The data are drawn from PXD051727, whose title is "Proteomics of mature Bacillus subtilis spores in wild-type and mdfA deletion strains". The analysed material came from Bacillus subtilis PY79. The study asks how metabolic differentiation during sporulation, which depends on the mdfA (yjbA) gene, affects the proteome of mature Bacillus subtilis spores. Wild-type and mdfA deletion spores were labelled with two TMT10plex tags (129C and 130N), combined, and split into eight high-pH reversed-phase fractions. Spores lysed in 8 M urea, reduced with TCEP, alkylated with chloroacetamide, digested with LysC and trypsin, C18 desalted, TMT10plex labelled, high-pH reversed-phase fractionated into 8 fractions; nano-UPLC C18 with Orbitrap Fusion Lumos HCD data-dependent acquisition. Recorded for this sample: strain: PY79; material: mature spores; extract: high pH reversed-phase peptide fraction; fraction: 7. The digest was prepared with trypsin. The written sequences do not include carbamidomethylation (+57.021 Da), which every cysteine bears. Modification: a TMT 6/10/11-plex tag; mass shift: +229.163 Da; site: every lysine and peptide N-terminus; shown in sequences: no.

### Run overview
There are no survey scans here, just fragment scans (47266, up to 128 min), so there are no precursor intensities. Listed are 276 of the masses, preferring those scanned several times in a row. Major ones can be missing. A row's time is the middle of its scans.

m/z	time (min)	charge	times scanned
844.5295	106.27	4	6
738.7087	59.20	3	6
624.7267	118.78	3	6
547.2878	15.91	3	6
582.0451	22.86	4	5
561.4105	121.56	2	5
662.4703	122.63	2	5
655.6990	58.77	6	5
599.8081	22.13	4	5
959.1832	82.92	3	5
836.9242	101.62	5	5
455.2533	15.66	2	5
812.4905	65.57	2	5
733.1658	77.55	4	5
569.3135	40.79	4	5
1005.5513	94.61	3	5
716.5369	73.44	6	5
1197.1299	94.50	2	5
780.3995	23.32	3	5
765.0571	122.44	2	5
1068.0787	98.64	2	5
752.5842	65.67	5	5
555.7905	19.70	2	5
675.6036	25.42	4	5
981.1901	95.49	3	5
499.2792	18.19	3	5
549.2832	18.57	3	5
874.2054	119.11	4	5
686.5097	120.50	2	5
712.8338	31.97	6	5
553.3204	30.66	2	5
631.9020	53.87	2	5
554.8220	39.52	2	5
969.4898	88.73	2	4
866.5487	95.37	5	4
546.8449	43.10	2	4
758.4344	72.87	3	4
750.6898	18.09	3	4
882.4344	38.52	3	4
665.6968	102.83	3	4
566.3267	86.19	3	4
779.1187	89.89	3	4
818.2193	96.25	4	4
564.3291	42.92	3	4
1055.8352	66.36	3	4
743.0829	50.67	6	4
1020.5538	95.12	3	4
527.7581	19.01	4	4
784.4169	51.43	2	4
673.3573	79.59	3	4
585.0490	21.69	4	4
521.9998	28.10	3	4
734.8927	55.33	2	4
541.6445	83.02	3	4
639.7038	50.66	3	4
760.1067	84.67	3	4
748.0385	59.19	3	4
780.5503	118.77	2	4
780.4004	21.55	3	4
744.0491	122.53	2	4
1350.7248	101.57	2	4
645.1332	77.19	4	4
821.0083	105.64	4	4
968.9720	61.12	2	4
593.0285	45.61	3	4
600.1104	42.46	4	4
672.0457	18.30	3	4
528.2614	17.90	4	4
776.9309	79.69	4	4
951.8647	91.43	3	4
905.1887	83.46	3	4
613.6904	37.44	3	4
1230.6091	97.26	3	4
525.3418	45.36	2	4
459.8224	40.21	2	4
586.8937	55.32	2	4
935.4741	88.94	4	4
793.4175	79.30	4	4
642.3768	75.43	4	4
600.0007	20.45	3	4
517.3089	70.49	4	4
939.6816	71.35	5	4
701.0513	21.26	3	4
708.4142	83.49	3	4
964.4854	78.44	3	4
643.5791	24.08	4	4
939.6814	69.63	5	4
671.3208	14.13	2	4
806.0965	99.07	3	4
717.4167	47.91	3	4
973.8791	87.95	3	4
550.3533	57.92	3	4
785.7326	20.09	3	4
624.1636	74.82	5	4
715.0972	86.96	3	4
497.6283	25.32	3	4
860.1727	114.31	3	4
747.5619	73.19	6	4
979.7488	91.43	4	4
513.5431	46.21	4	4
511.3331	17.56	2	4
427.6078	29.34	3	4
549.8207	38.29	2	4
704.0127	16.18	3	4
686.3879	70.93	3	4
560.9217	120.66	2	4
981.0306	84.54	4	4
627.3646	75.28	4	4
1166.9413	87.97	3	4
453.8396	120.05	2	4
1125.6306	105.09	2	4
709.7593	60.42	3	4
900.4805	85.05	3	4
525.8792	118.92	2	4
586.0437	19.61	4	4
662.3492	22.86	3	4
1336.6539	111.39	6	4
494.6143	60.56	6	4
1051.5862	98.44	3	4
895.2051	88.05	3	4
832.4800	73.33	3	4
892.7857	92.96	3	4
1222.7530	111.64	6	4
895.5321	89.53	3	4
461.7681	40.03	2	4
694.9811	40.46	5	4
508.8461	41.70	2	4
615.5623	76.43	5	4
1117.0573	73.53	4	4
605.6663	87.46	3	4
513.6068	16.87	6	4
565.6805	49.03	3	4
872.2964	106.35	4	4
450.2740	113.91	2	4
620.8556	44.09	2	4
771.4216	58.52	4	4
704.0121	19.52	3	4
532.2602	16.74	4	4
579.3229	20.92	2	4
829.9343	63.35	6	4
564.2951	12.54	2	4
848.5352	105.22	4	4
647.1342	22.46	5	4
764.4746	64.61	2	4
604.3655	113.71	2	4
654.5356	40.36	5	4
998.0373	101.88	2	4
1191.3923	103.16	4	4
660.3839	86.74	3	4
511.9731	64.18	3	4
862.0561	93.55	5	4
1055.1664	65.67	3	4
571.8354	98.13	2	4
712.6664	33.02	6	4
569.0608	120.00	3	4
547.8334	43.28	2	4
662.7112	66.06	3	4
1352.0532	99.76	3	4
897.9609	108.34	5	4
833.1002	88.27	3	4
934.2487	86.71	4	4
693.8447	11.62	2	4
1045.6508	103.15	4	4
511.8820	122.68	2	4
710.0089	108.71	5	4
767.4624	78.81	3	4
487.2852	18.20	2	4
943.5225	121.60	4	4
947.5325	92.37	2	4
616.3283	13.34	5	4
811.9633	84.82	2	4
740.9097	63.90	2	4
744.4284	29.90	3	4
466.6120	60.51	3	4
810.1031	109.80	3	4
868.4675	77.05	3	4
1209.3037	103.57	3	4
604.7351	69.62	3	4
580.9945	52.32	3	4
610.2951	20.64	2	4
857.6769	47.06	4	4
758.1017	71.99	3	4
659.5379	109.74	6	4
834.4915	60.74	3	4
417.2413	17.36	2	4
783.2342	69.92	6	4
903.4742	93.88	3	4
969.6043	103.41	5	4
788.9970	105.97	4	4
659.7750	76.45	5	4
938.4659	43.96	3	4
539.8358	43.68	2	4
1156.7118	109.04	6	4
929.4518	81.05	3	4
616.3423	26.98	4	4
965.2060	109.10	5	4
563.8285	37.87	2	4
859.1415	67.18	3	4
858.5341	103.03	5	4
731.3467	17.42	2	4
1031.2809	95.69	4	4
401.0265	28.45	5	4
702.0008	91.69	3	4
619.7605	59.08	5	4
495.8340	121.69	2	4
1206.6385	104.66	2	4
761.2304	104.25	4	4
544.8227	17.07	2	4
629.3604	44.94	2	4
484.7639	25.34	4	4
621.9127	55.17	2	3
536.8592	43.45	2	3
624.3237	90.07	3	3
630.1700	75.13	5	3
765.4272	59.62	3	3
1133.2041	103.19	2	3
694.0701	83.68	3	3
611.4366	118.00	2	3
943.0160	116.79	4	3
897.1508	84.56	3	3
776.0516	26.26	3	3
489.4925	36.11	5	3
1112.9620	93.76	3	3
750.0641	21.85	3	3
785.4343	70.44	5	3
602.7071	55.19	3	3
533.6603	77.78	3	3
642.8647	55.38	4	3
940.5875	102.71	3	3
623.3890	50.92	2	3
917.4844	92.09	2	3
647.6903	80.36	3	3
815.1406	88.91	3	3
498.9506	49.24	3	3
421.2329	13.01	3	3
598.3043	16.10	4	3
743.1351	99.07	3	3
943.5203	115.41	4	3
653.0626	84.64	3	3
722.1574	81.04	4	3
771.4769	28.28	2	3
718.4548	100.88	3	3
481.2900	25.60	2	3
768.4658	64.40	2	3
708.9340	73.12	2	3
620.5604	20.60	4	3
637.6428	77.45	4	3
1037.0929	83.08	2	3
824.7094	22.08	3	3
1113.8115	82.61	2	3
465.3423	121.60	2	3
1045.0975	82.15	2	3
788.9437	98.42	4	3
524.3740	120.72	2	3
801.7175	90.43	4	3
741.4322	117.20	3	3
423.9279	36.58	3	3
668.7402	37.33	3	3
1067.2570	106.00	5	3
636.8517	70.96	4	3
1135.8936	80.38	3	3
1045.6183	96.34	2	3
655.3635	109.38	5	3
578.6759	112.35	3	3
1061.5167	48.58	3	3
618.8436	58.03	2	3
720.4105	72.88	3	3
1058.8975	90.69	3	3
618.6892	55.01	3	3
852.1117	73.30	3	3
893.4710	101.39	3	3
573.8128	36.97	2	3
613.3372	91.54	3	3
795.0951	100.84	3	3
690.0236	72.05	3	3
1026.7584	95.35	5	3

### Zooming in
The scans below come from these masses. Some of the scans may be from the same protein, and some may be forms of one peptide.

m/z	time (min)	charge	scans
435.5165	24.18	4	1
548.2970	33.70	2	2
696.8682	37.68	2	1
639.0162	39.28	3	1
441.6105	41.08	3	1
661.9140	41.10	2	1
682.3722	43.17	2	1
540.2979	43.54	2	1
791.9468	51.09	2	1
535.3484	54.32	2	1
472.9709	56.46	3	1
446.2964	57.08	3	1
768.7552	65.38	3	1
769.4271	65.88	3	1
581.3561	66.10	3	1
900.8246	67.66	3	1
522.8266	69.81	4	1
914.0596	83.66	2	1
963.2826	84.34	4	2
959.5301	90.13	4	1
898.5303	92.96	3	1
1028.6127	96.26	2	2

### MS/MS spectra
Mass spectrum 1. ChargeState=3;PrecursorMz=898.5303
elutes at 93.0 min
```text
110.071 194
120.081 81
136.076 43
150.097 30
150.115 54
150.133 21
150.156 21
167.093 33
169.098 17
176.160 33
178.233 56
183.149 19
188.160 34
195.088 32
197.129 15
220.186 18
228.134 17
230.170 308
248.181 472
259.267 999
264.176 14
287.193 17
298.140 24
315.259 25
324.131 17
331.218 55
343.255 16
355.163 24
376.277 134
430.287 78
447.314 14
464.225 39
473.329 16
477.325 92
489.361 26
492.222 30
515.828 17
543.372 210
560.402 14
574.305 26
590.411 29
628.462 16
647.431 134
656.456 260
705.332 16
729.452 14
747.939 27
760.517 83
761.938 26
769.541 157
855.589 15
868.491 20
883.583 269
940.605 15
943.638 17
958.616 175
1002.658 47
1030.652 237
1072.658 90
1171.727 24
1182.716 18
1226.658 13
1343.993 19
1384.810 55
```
Peak assignments:
376.28,y1
477.33,y2
590.41,y3
647.43,y4
760.52,y5
958.62,y7
1072.66,y8
1171.73,y9
331.22,b1
430.29,b2
543.37,b3
656.46,b4
769.54,b5
883.58,b6
1030.65,b7
1384.81,b11
287.19,y3-NH3++
940.61,y7-H2O
628.46,a4
855.59,a6
1002.66,a7
167.09,int(GH-CO)
169.10,int(PA)
195.09,int(GH)
228.13,int(LN)
298.14,int(PAE)
324.13,int(EGH)
355.16,int(PAEG)
492.22,int(PAEGH)
110.07,H immonium
120.08,F immonium
230.17,cleaved tag
Putative peptide: TVLILNFPAEGHVNPTLGITK at M+1 (99%)
Protein: Uncharacterized UDP-glucosyltransferase YdhE (ydhE, O05496)

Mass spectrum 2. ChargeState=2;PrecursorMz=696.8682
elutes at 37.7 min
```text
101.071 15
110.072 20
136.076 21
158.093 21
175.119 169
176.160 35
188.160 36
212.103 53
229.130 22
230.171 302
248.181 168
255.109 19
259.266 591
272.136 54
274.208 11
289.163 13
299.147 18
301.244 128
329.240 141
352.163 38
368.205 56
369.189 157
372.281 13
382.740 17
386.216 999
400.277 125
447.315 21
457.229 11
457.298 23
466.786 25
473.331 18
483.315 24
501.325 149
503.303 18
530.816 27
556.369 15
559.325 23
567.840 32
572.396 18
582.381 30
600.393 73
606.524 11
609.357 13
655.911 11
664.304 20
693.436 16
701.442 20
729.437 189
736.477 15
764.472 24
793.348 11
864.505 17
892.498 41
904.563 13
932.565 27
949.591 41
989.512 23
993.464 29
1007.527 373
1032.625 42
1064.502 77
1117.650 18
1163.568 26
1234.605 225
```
Peak assignments:
175.12,y1
289.16,y2
386.22,y3
664.30,y5
793.35,y6
993.46,y8
1064.50,y9
329.24,b1
400.28,b2
501.33,b3
600.39,b4
729.44,b5
892.50,b6
1007.53,b7
158.09,y1-NH3
272.14,y2-NH3
368.21,y3-H2O
369.19,y3-NH3
483.32,b3-H2O
582.38,b4-H2O
989.51,b7-H2O
301.24,a1
372.28,a2
473.33,a3
572.40,a4
701.44,a5
864.51,a6
212.10,int(PN)
136.08,Y immonium
230.17,cleaved tag
Putative peptide: VATVEYDPNR (99%)
Protein: Large ribosomal subunit protein uL2 (rplB, P42919)

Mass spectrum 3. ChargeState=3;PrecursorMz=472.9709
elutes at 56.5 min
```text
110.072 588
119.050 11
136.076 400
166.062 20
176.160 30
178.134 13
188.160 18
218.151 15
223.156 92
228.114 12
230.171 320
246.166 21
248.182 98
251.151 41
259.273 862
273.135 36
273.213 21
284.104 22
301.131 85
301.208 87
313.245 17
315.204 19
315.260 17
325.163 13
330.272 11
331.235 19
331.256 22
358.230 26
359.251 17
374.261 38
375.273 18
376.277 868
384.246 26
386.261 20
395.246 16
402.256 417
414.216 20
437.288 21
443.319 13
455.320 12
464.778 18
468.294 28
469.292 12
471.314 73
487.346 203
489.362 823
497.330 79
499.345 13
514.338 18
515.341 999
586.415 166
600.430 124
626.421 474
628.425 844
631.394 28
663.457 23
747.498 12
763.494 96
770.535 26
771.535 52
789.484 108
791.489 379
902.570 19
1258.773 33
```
Peak assignments:
376.28,y1
489.36,y2
626.42,y3
789.48,y4
395.25,y4++
902.57,y5
301.21,b1
402.26,b2
515.34,b3
628.43,b4
791.49,b5
464.78,b6++
359.25,y1-NH3
384.25,b2-H2O
497.33,b3-H2O
273.21,a1
374.26,a2
487.35,a3
600.43,a4
763.49,a5
223.16,int(HI-CO)
251.15,int(HI)
273.14,int(YH-CO)
301.13,int(YH)
414.22,int(IYH)
110.07,H immonium
136.08,Y immonium
230.17,cleaved tag
Putative peptide: ATLIYHIK (99%)
Protein: Uncharacterized protein YlyA (ylyA, Q45478)

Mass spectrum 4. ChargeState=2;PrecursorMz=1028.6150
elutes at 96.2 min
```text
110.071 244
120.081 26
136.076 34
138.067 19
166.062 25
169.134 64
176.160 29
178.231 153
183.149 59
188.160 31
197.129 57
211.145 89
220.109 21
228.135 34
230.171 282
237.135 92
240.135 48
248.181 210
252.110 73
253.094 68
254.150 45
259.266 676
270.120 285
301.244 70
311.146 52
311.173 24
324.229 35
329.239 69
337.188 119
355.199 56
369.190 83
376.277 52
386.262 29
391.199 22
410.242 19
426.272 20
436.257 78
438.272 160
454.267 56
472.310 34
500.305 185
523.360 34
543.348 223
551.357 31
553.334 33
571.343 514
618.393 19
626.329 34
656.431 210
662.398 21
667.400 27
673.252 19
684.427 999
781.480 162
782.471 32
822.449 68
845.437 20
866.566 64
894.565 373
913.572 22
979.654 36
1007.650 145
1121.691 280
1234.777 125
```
Peak assignments:
270.12,y2
369.19,y3
626.33,y6
822.45,y8
329.24,b1
386.26,b2
500.31,b3
571.34,b4
684.43,b5
781.48,b6
894.57,b7
1007.65,b8
1121.69,b9
1234.78,b10
252.11,y2-H2O
253.09,y2-NH3
553.33,b4-H2O
667.40,b5-NH3
301.24,a1
472.31,a3
543.35,a4
656.43,a5
866.57,a7
979.65,a8
169.13,int(PV-CO)
183.15,int(LP-CO)
197.13,int(PV)
211.15,int(LP)
228.14,int(IN)
237.14,int(VH)
254.15,int(PVG)
324.23,int(LPL)
355.20,int(PVGT)
438.27,int(PLIN)
454.27,int(PVGTV)
551.36,int(PLINI)
110.07,H immonium
230.17,cleaved tag
Putative peptide: VGNALPLINIPVGTVVHN (99%)
Protein: Large ribosomal subunit protein uL2 (rplB, P42919)

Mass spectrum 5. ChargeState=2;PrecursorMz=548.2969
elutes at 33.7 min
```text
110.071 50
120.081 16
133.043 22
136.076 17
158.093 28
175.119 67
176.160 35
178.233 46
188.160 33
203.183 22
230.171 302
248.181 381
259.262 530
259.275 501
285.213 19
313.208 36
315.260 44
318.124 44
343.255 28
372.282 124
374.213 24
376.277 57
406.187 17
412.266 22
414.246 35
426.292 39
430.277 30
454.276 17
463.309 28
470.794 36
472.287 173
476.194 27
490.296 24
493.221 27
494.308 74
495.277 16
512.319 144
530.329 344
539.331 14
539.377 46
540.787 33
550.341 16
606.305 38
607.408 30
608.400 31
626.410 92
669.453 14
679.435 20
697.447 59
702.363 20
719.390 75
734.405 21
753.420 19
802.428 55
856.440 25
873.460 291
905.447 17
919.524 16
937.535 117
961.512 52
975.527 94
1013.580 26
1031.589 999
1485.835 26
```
Peak assignments:
175.12,y1
406.19,y3
493.22,y4
606.31,y5
719.39,y6
490.30,b2
158.09,y1-NH3
318.12,y2-NH3
476.19,y4-NH3
702.36,y6-NH3
426.29,b2-CH4SO
472.29,b2-H2O
539.38,b3-CH4SO
626.41,b4-CH4SO
697.45,b5-CH4SO
133.04,C(cam) immonium
230.17,cleaved tag
Putative peptide: M(ox)ILSACR (90%)
Protein: Large ribosomal subunit protein uL2 (rplB, P42919)

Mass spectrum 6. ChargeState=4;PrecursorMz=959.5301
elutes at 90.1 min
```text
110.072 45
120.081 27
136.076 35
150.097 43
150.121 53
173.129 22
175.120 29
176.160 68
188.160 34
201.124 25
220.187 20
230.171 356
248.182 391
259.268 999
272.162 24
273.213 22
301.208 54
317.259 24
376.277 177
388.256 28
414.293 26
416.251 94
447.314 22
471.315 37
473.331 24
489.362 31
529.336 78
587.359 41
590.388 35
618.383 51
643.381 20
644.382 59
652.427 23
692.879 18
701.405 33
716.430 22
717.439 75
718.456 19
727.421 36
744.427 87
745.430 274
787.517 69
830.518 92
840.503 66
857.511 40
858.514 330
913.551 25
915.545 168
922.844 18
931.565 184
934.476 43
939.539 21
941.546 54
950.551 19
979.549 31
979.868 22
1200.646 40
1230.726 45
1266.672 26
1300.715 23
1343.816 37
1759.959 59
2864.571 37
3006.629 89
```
Peak assignments:
175.12,y1
934.48,y7
787.52,b3
587.36,b6++
1230.73,b7
1343.82,b8
120.08,F immonium
230.17,cleaved tag
Putative peptide: KAELLCGIQLQKEEVLNMNNQEFLQR at M+2 (25%); or KAELLCGIQLQ(deam)KEEVLNMNNQEFLQR at M+1 (10%); or KAELLCGIQLQKEEVLNMN(deam)NQEFLQR at M+1 (10%); or KAELLCGIQ(deam)LQKEEVLNMNNQEFLQR at M+1 (10%)
The extra dalton could be deamidation or an isotope peak.
Protein: UPF0637 protein YktB (yktB, Q45498), if the peptide is right

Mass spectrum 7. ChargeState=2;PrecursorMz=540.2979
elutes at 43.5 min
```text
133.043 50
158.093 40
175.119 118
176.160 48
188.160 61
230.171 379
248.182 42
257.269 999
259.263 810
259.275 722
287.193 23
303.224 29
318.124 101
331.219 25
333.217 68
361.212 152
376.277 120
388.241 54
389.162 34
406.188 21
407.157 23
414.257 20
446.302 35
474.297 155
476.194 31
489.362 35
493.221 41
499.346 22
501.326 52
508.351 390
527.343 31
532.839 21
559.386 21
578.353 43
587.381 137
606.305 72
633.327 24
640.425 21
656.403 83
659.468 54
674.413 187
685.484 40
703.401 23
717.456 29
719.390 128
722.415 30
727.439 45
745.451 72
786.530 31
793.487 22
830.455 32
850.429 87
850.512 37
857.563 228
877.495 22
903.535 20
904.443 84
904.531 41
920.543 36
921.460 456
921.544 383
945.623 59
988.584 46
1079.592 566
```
Relative to scan 5, this peptide measures about 16.00 Da lighter. Shared peaks include that scan's y1, y3, y4, y5 and y6. Shifted by that mass: that scan's b2 to 474.30.
Peak assignments:
175.12,y1
406.19,y3
493.22,y4
606.31,y5
719.39,y6
361.21,b1
474.30,b2
587.38,b3
674.41,b4
745.45,b5
158.09,y1-NH3
318.12,y2-NH3
389.16,y3-NH3
476.19,y4-NH3
656.40,b4-H2O
727.44,b5-H2O
333.22,a1
446.30,a2
559.39,a3
717.46,a5
1079.59,precursor
133.04,C(cam) immonium
230.17,cleaved tag
Putative peptide: MILSACR (99%)
Protein: Large ribosomal subunit protein uL2 (rplB, P42919)

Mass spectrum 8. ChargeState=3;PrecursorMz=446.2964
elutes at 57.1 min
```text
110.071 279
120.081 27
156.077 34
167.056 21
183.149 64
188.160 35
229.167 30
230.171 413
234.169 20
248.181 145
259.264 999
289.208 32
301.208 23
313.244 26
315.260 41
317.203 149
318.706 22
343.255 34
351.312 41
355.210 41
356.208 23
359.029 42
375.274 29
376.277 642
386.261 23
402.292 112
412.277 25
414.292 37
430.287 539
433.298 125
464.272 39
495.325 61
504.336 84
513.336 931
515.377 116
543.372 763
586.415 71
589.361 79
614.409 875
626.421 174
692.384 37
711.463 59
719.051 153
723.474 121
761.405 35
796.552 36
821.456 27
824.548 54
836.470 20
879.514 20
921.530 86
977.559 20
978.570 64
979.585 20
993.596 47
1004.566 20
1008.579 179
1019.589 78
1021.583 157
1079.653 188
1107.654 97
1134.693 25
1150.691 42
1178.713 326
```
Peak assignments:
376.28,y1
513.34,y2
626.42,y3
723.47,y4
317.20,b1
430.29,b2
543.37,b3
614.41,b4
711.46,b5
824.55,b6
495.33,y2-H2O
412.28,b2-H2O
289.21,a1
402.29,a2
515.38,a3
586.42,a4
796.55,a6
110.07,H immonium
230.17,cleaved tag
Putative peptide: SLLAPLHK (99%)
Protein: Large ribosomal subunit protein uL2 (rplB, P42919)

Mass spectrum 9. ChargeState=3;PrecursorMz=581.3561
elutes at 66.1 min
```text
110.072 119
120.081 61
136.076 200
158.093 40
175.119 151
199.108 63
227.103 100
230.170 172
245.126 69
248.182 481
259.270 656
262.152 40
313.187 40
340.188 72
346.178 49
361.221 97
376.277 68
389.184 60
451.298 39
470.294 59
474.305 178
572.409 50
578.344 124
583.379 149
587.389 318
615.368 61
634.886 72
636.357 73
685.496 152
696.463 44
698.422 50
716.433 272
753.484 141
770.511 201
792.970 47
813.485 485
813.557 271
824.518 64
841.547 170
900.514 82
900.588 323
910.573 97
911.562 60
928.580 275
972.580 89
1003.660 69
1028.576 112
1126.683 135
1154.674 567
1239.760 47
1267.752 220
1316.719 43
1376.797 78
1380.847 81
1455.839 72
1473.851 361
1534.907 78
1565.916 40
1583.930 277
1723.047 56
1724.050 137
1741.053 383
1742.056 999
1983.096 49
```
Peak assignments:
175.12,y1
262.15,y2
361.22,y3
474.31,y4
587.39,y5
716.43,y6
813.49,y7
900.51,y8
1028.58,y10
770.51,b5
841.55,b6
928.58,b7
1154.67,b9
1267.75,b10
1380.85,b11
158.09,y1-NH3
245.13,y2-NH3
698.42,y6-H2O
470.29,b2-NH3
583.38,b3-NH3
696.46,b4-NH3
753.48,b5-NH3
824.52,b6-NH3
910.57,b7-H2O
911.56,b7-NH3
572.41,a3
813.56,a6
900.59,a7
1126.68,a9
1239.76,a10
1741.05,precursor
340.19,int(PEL)
230.17,cleaved tag
1742.06,precursor 13C
Putative peptide: RTLLGASPELLVSR at M+1 (99%)
Protein: Isochorismate synthase DhbC (dhbC, P45744)

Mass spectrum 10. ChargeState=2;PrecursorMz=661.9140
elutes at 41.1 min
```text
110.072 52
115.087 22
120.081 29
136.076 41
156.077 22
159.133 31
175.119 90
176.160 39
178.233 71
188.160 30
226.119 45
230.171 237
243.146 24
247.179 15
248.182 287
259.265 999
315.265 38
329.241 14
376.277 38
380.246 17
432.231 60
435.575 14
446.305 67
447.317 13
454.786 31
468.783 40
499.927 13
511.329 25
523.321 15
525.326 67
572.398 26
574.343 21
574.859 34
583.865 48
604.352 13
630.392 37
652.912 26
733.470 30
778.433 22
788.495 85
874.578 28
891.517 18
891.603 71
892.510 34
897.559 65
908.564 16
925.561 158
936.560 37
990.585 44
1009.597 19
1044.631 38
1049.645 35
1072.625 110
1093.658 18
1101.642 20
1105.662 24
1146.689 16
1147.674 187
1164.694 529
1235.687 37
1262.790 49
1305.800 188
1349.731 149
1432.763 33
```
Peak assignments:
175.12,y1
891.60,y5
446.31,y5++
432.23,b2
936.56,b4
468.78,b4++
1049.65,b5
525.33,b5++
574.86,b6++
874.58,y5-NH3
908.56,a4
652.91,precursor-H2O++
120.08,F immonium
230.17,cleaved tag
Putative peptide: SDKFIVR (80%)
Protein: Large ribosomal subunit protein uL2 (rplB, P42919), if the peptide is right

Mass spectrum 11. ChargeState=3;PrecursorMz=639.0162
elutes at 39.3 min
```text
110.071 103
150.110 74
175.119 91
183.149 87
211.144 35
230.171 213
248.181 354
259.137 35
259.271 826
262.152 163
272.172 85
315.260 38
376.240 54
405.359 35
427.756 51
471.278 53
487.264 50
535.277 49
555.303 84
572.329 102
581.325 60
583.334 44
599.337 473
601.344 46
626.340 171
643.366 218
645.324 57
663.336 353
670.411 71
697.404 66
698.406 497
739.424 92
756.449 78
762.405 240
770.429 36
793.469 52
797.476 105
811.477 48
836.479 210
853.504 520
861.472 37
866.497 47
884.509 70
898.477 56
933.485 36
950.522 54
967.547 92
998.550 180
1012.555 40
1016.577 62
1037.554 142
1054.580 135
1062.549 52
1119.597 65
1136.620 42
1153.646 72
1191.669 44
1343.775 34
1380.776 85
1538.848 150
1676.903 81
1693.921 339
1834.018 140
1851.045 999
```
Peak assignments:
175.12,y1
272.17,y2
572.33,y5
643.37,y6
756.45,y7
853.50,y8
967.55,y9
1054.58,y10
1153.65,y11
1380.78,y13
1538.85,y15
535.28,b3
663.34,b4
762.41,b5
861.47,b6
1062.55,b8
555.30,y5-NH3
626.34,y6-NH3
739.42,y7-NH3
836.48,y8-NH3
950.52,y9-NH3
1037.55,y10-NH3
1136.62,y11-NH3
471.28,b3-CH4SO
599.34,b4-CH4SO
645.32,b4-H2O
698.41,b5-CH4SO
797.48,b6-CH4SO
884.51,b7-CH4SO
998.55,b8-CH4SO
230.17,cleaved tag
Putative peptide: M(ox)GTQVVSNPLAGSRPR (99%)
Protein: Isochorismate synthase DhbC (dhbC, P45744)

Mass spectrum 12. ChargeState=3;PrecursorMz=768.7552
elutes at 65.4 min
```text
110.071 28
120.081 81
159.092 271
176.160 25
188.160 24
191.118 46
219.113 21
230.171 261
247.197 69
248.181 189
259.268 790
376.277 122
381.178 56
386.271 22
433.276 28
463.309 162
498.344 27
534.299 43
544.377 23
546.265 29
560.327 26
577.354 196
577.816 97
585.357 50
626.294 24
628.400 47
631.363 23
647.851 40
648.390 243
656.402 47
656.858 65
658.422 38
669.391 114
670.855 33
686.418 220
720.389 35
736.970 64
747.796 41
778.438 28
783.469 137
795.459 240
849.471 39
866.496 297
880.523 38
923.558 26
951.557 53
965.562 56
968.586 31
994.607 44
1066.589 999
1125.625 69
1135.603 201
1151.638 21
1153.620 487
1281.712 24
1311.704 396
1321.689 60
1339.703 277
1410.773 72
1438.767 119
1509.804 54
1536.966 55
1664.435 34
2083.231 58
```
Peak assignments:
376.28,y1
463.31,y2
577.35,y3
648.39,y4
795.46,y5
866.50,y6
965.56,y7
1151.64,y8
386.27,b1
686.42,b4
783.47,b5
880.52,b6
951.56,b7
1066.59,b8
1153.62,b9
1339.70,b10
1438.77,b11
1509.80,b12
560.33,y3-NH3
631.36,y4-NH3
778.44,y5-NH3
849.47,y6-NH3
669.39,b4-NH3
1135.60,b9-H2O
1321.69,b10-H2O
544.38,a3
658.42,a4
1125.63,a9
1311.70,a10
1410.77,a11
191.12,int(AF-CO)
219.11,int(AF)
381.18,int(PPAD)
120.08,F immonium
159.09,W immonium
230.17,cleaved tag
Putative peptide: RSVNPPADSWVAFANSK (99%)
Protein: UPF0637 protein YktB (yktB, Q45498)

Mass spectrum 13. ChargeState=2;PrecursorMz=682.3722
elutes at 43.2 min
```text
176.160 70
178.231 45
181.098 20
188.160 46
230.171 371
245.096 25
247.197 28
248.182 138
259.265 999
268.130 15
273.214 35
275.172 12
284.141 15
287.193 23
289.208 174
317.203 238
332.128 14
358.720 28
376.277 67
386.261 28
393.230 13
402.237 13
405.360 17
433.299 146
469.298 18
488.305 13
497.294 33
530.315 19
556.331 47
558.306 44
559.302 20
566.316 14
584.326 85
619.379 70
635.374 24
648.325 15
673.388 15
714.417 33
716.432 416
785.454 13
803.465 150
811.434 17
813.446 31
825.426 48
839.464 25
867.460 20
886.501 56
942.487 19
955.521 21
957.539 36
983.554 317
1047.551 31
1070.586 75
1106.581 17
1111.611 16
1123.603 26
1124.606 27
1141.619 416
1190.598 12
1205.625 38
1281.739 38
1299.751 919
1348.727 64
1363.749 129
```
Peak assignments:
376.28,y1
433.30,y2
619.38,y3
716.43,y4
358.72,y4++
803.47,y5
402.24,y5++
1047.55,y7
317.20,b1
648.33,b4
785.45,y5-H2O
393.23,y5-H2O++
886.50,y6-CH4SO
983.55,y7-CH4SO
497.29,b3-CH4SO
584.33,b4-CH4SO
867.46,b6-CH4SO
289.21,a1
386.26,a2
1363.75,precursor
332.13,int(PM(ox)S)
230.17,cleaved tag
Putative peptide: SPM(ox)SPWGK (98%)
Protein: Large ribosomal subunit protein uL2 (rplB, P42919)

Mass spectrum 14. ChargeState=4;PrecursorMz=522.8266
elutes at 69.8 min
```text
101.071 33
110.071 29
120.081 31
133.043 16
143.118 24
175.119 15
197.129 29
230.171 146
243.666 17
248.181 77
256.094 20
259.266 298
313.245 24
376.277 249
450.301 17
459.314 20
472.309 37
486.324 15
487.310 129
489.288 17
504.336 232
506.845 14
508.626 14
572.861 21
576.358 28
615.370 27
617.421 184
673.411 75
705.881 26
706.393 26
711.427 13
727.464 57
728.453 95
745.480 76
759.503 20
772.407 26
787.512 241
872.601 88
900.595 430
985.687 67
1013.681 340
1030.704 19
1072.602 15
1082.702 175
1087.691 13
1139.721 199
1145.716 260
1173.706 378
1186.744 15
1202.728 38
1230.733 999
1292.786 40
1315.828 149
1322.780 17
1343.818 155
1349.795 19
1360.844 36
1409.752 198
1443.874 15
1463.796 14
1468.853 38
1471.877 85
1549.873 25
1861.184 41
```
Peak assignments:
376.28,y1
504.34,y2
617.42,y3
745.48,y4
787.51,b3
900.60,b4
1013.68,b5
1173.71,b6
1230.73,b7
1343.82,b8
1471.88,b9
486.32,y2-H2O
487.31,y2-NH3
728.45,y4-NH3
872.60,a4
985.69,a5
1145.72,a6
1315.83,a8
1443.87,a9
101.07,Q immonium
133.04,C(cam) immonium
230.17,cleaved tag
Putative peptide: KAELLCGIQLQK (99%)
Protein: UPF0637 protein YktB (yktB, Q45498)

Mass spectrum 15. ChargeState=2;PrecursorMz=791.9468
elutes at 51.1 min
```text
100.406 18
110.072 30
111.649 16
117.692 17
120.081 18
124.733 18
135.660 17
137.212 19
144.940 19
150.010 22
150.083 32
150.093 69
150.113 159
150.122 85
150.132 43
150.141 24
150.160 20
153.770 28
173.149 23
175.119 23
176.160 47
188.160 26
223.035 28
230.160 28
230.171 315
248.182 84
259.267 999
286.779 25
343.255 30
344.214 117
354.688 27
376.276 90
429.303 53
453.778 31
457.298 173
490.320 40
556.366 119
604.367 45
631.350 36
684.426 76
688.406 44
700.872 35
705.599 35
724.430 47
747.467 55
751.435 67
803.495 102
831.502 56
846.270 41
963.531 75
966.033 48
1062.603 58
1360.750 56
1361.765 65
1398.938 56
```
Peak assignments:
376.28,y1
490.32,y2
604.37,y3
344.21,b1
457.30,b2
556.37,b3
684.43,b4
831.50,b5
429.30,a2
803.50,a5
120.08,F immonium
230.17,cleaved tag
Putative peptide: NLVQFM(ox)NNK at M+1 (99%)
Protein: Uncharacterized UDP-glucosyltransferase YdhE (ydhE, O05496)

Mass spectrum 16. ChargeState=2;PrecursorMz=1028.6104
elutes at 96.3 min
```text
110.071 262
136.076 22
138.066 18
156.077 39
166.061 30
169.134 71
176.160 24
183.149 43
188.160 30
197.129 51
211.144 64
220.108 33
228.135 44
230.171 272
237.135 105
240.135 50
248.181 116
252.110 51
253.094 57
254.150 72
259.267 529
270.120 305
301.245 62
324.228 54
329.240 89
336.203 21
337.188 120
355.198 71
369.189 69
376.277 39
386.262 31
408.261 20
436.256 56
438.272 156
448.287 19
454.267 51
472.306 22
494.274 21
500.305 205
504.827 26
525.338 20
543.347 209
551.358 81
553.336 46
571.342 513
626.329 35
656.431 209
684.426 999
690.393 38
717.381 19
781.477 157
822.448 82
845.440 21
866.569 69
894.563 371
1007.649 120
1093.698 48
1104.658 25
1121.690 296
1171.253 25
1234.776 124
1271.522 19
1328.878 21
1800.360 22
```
The same precursor as scan 4 and at about the same time. Recurring here: that scan's b7, b8, b9, b10, y2, y3, y6 and y8.
Peak assignments:
270.12,y2
369.19,y3
626.33,y6
822.45,y8
329.24,b1
386.26,b2
500.31,b3
571.34,b4
684.43,b5
781.48,b6
894.56,b7
1007.65,b8
1121.69,b9
1234.78,b10
252.11,y2-H2O
253.09,y2-NH3
553.34,b4-H2O
1104.66,b9-NH3
301.25,a1
472.31,a3
543.35,a4
656.43,a5
866.57,a7
1093.70,a9
169.13,int(PV-CO)
183.15,int(LP-CO)
197.13,int(PV)
211.14,int(LP)
228.14,int(IN)
237.14,int(VH)
254.15,int(PVG)
324.23,int(LPL)
336.20,int(VVH)
355.20,int(PVGT)
438.27,int(PLIN)
454.27,int(PVGTV)
551.36,int(PLINI)
110.07,H immonium
230.17,cleaved tag
Putative peptide: VGNALPLINIPVGTVVHN (99%)
Protein: Large ribosomal subunit protein uL2 (rplB, P42919)

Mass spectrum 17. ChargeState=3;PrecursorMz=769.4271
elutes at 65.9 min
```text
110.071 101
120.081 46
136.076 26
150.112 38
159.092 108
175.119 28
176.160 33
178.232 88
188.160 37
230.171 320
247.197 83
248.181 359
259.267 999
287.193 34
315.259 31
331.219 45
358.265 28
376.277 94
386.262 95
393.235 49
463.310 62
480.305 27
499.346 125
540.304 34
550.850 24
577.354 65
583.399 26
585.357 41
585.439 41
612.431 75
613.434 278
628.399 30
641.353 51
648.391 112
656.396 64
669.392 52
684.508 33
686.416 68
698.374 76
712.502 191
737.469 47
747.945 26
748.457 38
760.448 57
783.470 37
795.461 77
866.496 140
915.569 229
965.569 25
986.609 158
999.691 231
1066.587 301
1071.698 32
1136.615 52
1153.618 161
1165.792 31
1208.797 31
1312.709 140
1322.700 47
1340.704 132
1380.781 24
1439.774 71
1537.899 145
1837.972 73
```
Peak assignments:
376.28,y1
463.31,y2
577.35,y3
648.39,y4
795.46,y5
866.50,y6
965.57,y7
686.42,b4
783.47,b5
1066.59,b8
1153.62,b9
358.27,y1-H2O
669.39,b4-NH3
120.08,F immonium
159.09,W immonium
230.17,cleaved tag
Putative peptide: RSVNPPADSWVAFANSK at M+2 (99%)
Protein: UPF0637 protein YktB (yktB, Q45498)

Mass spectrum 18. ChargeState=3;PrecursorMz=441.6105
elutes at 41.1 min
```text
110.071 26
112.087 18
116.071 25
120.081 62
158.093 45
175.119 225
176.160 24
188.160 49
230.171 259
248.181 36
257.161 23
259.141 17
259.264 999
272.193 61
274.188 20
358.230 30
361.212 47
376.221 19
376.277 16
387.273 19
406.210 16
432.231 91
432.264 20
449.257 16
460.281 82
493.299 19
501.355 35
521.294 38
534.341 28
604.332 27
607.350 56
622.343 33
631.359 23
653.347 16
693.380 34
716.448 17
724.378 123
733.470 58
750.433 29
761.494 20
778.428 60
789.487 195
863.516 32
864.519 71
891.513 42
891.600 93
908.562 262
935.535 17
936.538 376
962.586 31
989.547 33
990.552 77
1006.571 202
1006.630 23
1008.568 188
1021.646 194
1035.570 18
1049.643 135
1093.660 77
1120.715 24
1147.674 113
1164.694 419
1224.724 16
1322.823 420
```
Peak assignments:
175.12,y1
274.19,y2
387.27,y3
534.34,y4
891.60,y5
1006.63,y6
432.23,b2
789.49,b3
1049.64,b5
158.09,y1-NH3
257.16,y2-NH3
761.49,a3
1021.65,a5
1322.82,precursor
112.09,R-NH3 immonium
120.08,F immonium
230.17,cleaved tag
Putative peptide: SDKFIVR (99%)
Protein: Large ribosomal subunit protein uL2 (rplB, P42919)

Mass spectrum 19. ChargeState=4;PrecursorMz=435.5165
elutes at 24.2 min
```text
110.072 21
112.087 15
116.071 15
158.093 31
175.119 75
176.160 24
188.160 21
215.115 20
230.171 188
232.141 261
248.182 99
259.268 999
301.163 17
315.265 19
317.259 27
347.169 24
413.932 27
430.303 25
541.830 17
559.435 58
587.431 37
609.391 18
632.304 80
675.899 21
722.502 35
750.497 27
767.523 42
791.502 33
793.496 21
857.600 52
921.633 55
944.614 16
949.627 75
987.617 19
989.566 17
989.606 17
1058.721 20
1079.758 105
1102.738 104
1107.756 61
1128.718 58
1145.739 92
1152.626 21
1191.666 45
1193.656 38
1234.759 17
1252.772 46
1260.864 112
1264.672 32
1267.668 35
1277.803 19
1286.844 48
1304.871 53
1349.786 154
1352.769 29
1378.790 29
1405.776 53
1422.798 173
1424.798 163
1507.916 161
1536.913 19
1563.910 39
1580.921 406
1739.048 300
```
Peak assignments:
175.12,y1
232.14,y2
347.17,y3
632.30,y6
989.57,y7
1152.63,y8
587.43,b1
750.50,b2
1107.76,b3
1507.92,b7
158.09,y1-NH3
215.12,y2-NH3
559.44,a1
722.50,a2
1079.76,a3
1739.05,precursor
112.09,R-NH3 immonium
230.17,cleaved tag
Putative peptide: KYKPTSN(deam)GR (99%)
Protein: Large ribosomal subunit protein uL2 (rplB, P42919)

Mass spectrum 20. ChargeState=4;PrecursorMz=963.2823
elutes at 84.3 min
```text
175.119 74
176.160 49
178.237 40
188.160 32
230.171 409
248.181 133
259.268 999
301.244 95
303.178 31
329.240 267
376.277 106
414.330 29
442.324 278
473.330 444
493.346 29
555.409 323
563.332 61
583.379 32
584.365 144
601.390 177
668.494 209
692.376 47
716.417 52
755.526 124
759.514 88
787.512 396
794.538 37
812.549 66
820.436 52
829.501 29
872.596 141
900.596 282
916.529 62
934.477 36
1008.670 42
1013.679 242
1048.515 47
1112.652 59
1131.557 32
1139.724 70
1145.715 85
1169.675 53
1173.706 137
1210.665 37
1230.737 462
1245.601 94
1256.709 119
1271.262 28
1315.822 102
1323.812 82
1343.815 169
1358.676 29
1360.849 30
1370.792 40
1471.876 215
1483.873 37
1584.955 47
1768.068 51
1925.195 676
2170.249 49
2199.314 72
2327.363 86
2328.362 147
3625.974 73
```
Peak assignments:
175.12,y1
303.18,y2
563.33,y4
692.38,y5
820.44,y6
934.48,y7
1048.52,y8
787.51,b3
900.60,b4
1013.68,b5
1173.71,b6
1230.74,b7
1343.82,b8
1471.88,b9
1584.96,b10
2199.31,b13
2328.36,b14
1131.56,y9-CH4SO
1245.60,y10-CH4SO
759.51,a3
872.60,a4
1145.72,a6
1315.82,a8
230.17,cleaved tag
Putative peptide: KAELLCGIQLQKEEVLNM(ox)NNQEFLQR at M+1 (98%)
Protein: UPF0637 protein YktB (yktB, Q45498)

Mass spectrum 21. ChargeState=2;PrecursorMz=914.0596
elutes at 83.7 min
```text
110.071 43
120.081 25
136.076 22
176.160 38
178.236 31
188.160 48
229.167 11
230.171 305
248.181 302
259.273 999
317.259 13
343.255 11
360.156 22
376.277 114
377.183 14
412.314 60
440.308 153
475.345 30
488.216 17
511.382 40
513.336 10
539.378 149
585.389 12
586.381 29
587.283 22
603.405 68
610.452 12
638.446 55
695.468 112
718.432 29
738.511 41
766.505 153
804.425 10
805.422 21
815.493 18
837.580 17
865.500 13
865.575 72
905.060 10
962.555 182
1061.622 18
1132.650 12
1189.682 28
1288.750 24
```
Peak assignments:
376.28,y1
475.35,y2
603.41,y3
718.43,y4
865.50,y5
962.56,y6
1061.62,y7
1132.65,y8
1189.68,y9
1288.75,y10
440.31,b2
539.38,b3
638.45,b4
695.47,b5
766.51,b6
865.58,b7
586.38,y3-NH3
412.31,a2
511.38,a3
610.45,a4
738.51,a6
837.58,a7
905.06,precursor-H2O++
360.16,int(PFD)
488.22,int(PFDQ)
587.28,int(PFDQV)
120.08,F immonium
230.17,cleaved tag
Putative peptide: PLVVGAVPFDQVK (99%)
Protein: Isochorismate synthase DhbC (dhbC, P45744)

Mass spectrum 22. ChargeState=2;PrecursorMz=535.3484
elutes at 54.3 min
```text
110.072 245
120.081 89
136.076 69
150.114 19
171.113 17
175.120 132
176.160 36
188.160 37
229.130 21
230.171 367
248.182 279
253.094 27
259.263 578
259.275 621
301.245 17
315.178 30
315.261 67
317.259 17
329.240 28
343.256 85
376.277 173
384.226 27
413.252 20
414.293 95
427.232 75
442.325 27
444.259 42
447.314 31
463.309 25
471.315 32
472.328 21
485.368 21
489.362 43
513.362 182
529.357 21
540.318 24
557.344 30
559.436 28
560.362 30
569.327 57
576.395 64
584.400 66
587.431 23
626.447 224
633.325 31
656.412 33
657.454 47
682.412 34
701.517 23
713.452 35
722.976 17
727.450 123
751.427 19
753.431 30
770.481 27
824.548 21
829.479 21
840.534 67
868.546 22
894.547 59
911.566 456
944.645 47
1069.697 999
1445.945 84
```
Peak assignments:
175.12,y1
444.26,y4
557.34,y5
656.41,y6
727.45,y7
343.26,b1
414.29,b2
513.36,b3
626.45,b4
824.55,b6
229.13,y2-NH3
427.23,y4-NH3
540.32,y5-NH3
315.26,a1
485.37,a3
1069.70,precursor
230.17,cleaved tag
Putative peptide: LAVLPTAR (99%)
Protein: Uncharacterized protein YlyA (ylyA, Q45478)

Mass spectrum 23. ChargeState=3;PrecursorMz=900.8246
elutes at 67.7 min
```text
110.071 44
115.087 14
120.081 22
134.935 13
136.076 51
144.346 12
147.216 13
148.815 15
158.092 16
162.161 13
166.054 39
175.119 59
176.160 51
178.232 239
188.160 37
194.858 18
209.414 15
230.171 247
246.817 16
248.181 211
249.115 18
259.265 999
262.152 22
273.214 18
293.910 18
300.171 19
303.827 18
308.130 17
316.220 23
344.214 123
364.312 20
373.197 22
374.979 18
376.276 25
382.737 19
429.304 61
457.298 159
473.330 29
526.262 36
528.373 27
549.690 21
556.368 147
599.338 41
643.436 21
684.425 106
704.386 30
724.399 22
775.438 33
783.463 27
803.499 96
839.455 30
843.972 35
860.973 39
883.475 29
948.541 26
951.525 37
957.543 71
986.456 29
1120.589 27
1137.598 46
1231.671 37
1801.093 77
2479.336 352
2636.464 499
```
Peak assignments:
175.12,y1
262.15,y2
526.26,y4
724.40,y6
951.53,y8
1137.60,y10
344.21,b1
457.30,b2
556.37,b3
684.43,b4
158.09,y1-NH3
316.22,a1
429.30,a2
528.37,a3
120.08,F immonium
136.08,Y immonium
230.17,cleaved tag
Putative peptide: NLVQFM(ox)NNKGELNVVYTSR (99%)
Protein: Uncharacterized UDP-glucosyltransferase YdhE (ydhE, O05496)

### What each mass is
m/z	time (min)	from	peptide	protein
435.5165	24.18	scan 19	KYKPTSN(deam)GR	rplB
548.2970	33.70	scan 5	M(ox)ILSACR	rplB
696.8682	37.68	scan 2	VATVEYDPNR	rplB
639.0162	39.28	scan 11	M(ox)GTQVVSNPLAGSRPR	dhbC
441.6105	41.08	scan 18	SDKFIVR	rplB
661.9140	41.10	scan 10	SDKFIVR (uncertain)	rplB, if the peptide is right
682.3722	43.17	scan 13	SPM(ox)SPWGK	rplB
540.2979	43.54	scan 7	MILSACR	rplB
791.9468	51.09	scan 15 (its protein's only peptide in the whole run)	NLVQFM(ox)NNK at M+1	ydhE (rests on one peptide)
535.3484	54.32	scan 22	LAVLPTAR	ylyA
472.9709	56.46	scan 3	ATLIYHIK	ylyA
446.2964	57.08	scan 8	SLLAPLHK	rplB
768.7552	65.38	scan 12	RSVNPPADSWVAFANSK	yktB
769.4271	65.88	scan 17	RSVNPPADSWVAFANSK at M+2	yktB
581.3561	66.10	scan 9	RTLLGASPELLVSR at M+1	dhbC
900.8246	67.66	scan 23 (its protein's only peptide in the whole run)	NLVQFM(ox)NNKGELNVVYTSR	ydhE (rests on one peptide)
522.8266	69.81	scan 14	KAELLCGIQLQK	yktB
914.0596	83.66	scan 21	PLVVGAVPFDQVK	dhbC
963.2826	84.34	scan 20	KAELLCGIQLQKEEVLNM(ox)NNQEFLQR at M+1	yktB
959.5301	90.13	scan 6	KAELLCGIQLQKEEVLNMNNQEFLQR at M+2 (only a guess)	yktB, if the peptide is right
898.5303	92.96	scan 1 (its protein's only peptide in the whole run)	TVLILNFPAEGHVNPTLGITK at M+1	ydhE (rests on one peptide)
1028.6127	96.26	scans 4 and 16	VGNALPLINIPVGTVVHN	rplB

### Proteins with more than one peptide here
- Scans 1, 15 and 23: 3 peptides of Uncharacterized UDP-glucosyltransferase YdhE (ydhE, O05496). These scans cover residues 3-23 and 170-188 of its 395 residues.
- Scans 2, 4, 5, 7, 8, 13, 16, 18 and 19: 7 peptides of Large ribosomal subunit protein uL2 (rplB, P42919). These scans cover residues 5-13, 32-39, 78-87, 126-143, 183-189, 245-252 and 266-272 of its 277 residues. Scan 10 may belong here too.
- Scans 3 and 22: 2 peptides of Uncharacterized protein YlyA (ylyA, Q45478). These scans cover residues 45-52 and 85-92 of its 124 residues.
- Scans 9, 11 and 21: 3 peptides of Isochorismate synthase DhbC (dhbC, P45744). These scans cover residues 73-85 and 193-222 of its 398 residues.
- Scans 12, 14, 17 and 20: 3 peptides of UPF0637 protein YktB (yktB, Q45498). These scans cover residues 63-79 and 166-191 of its 212 residues. Scan 6 may belong here too.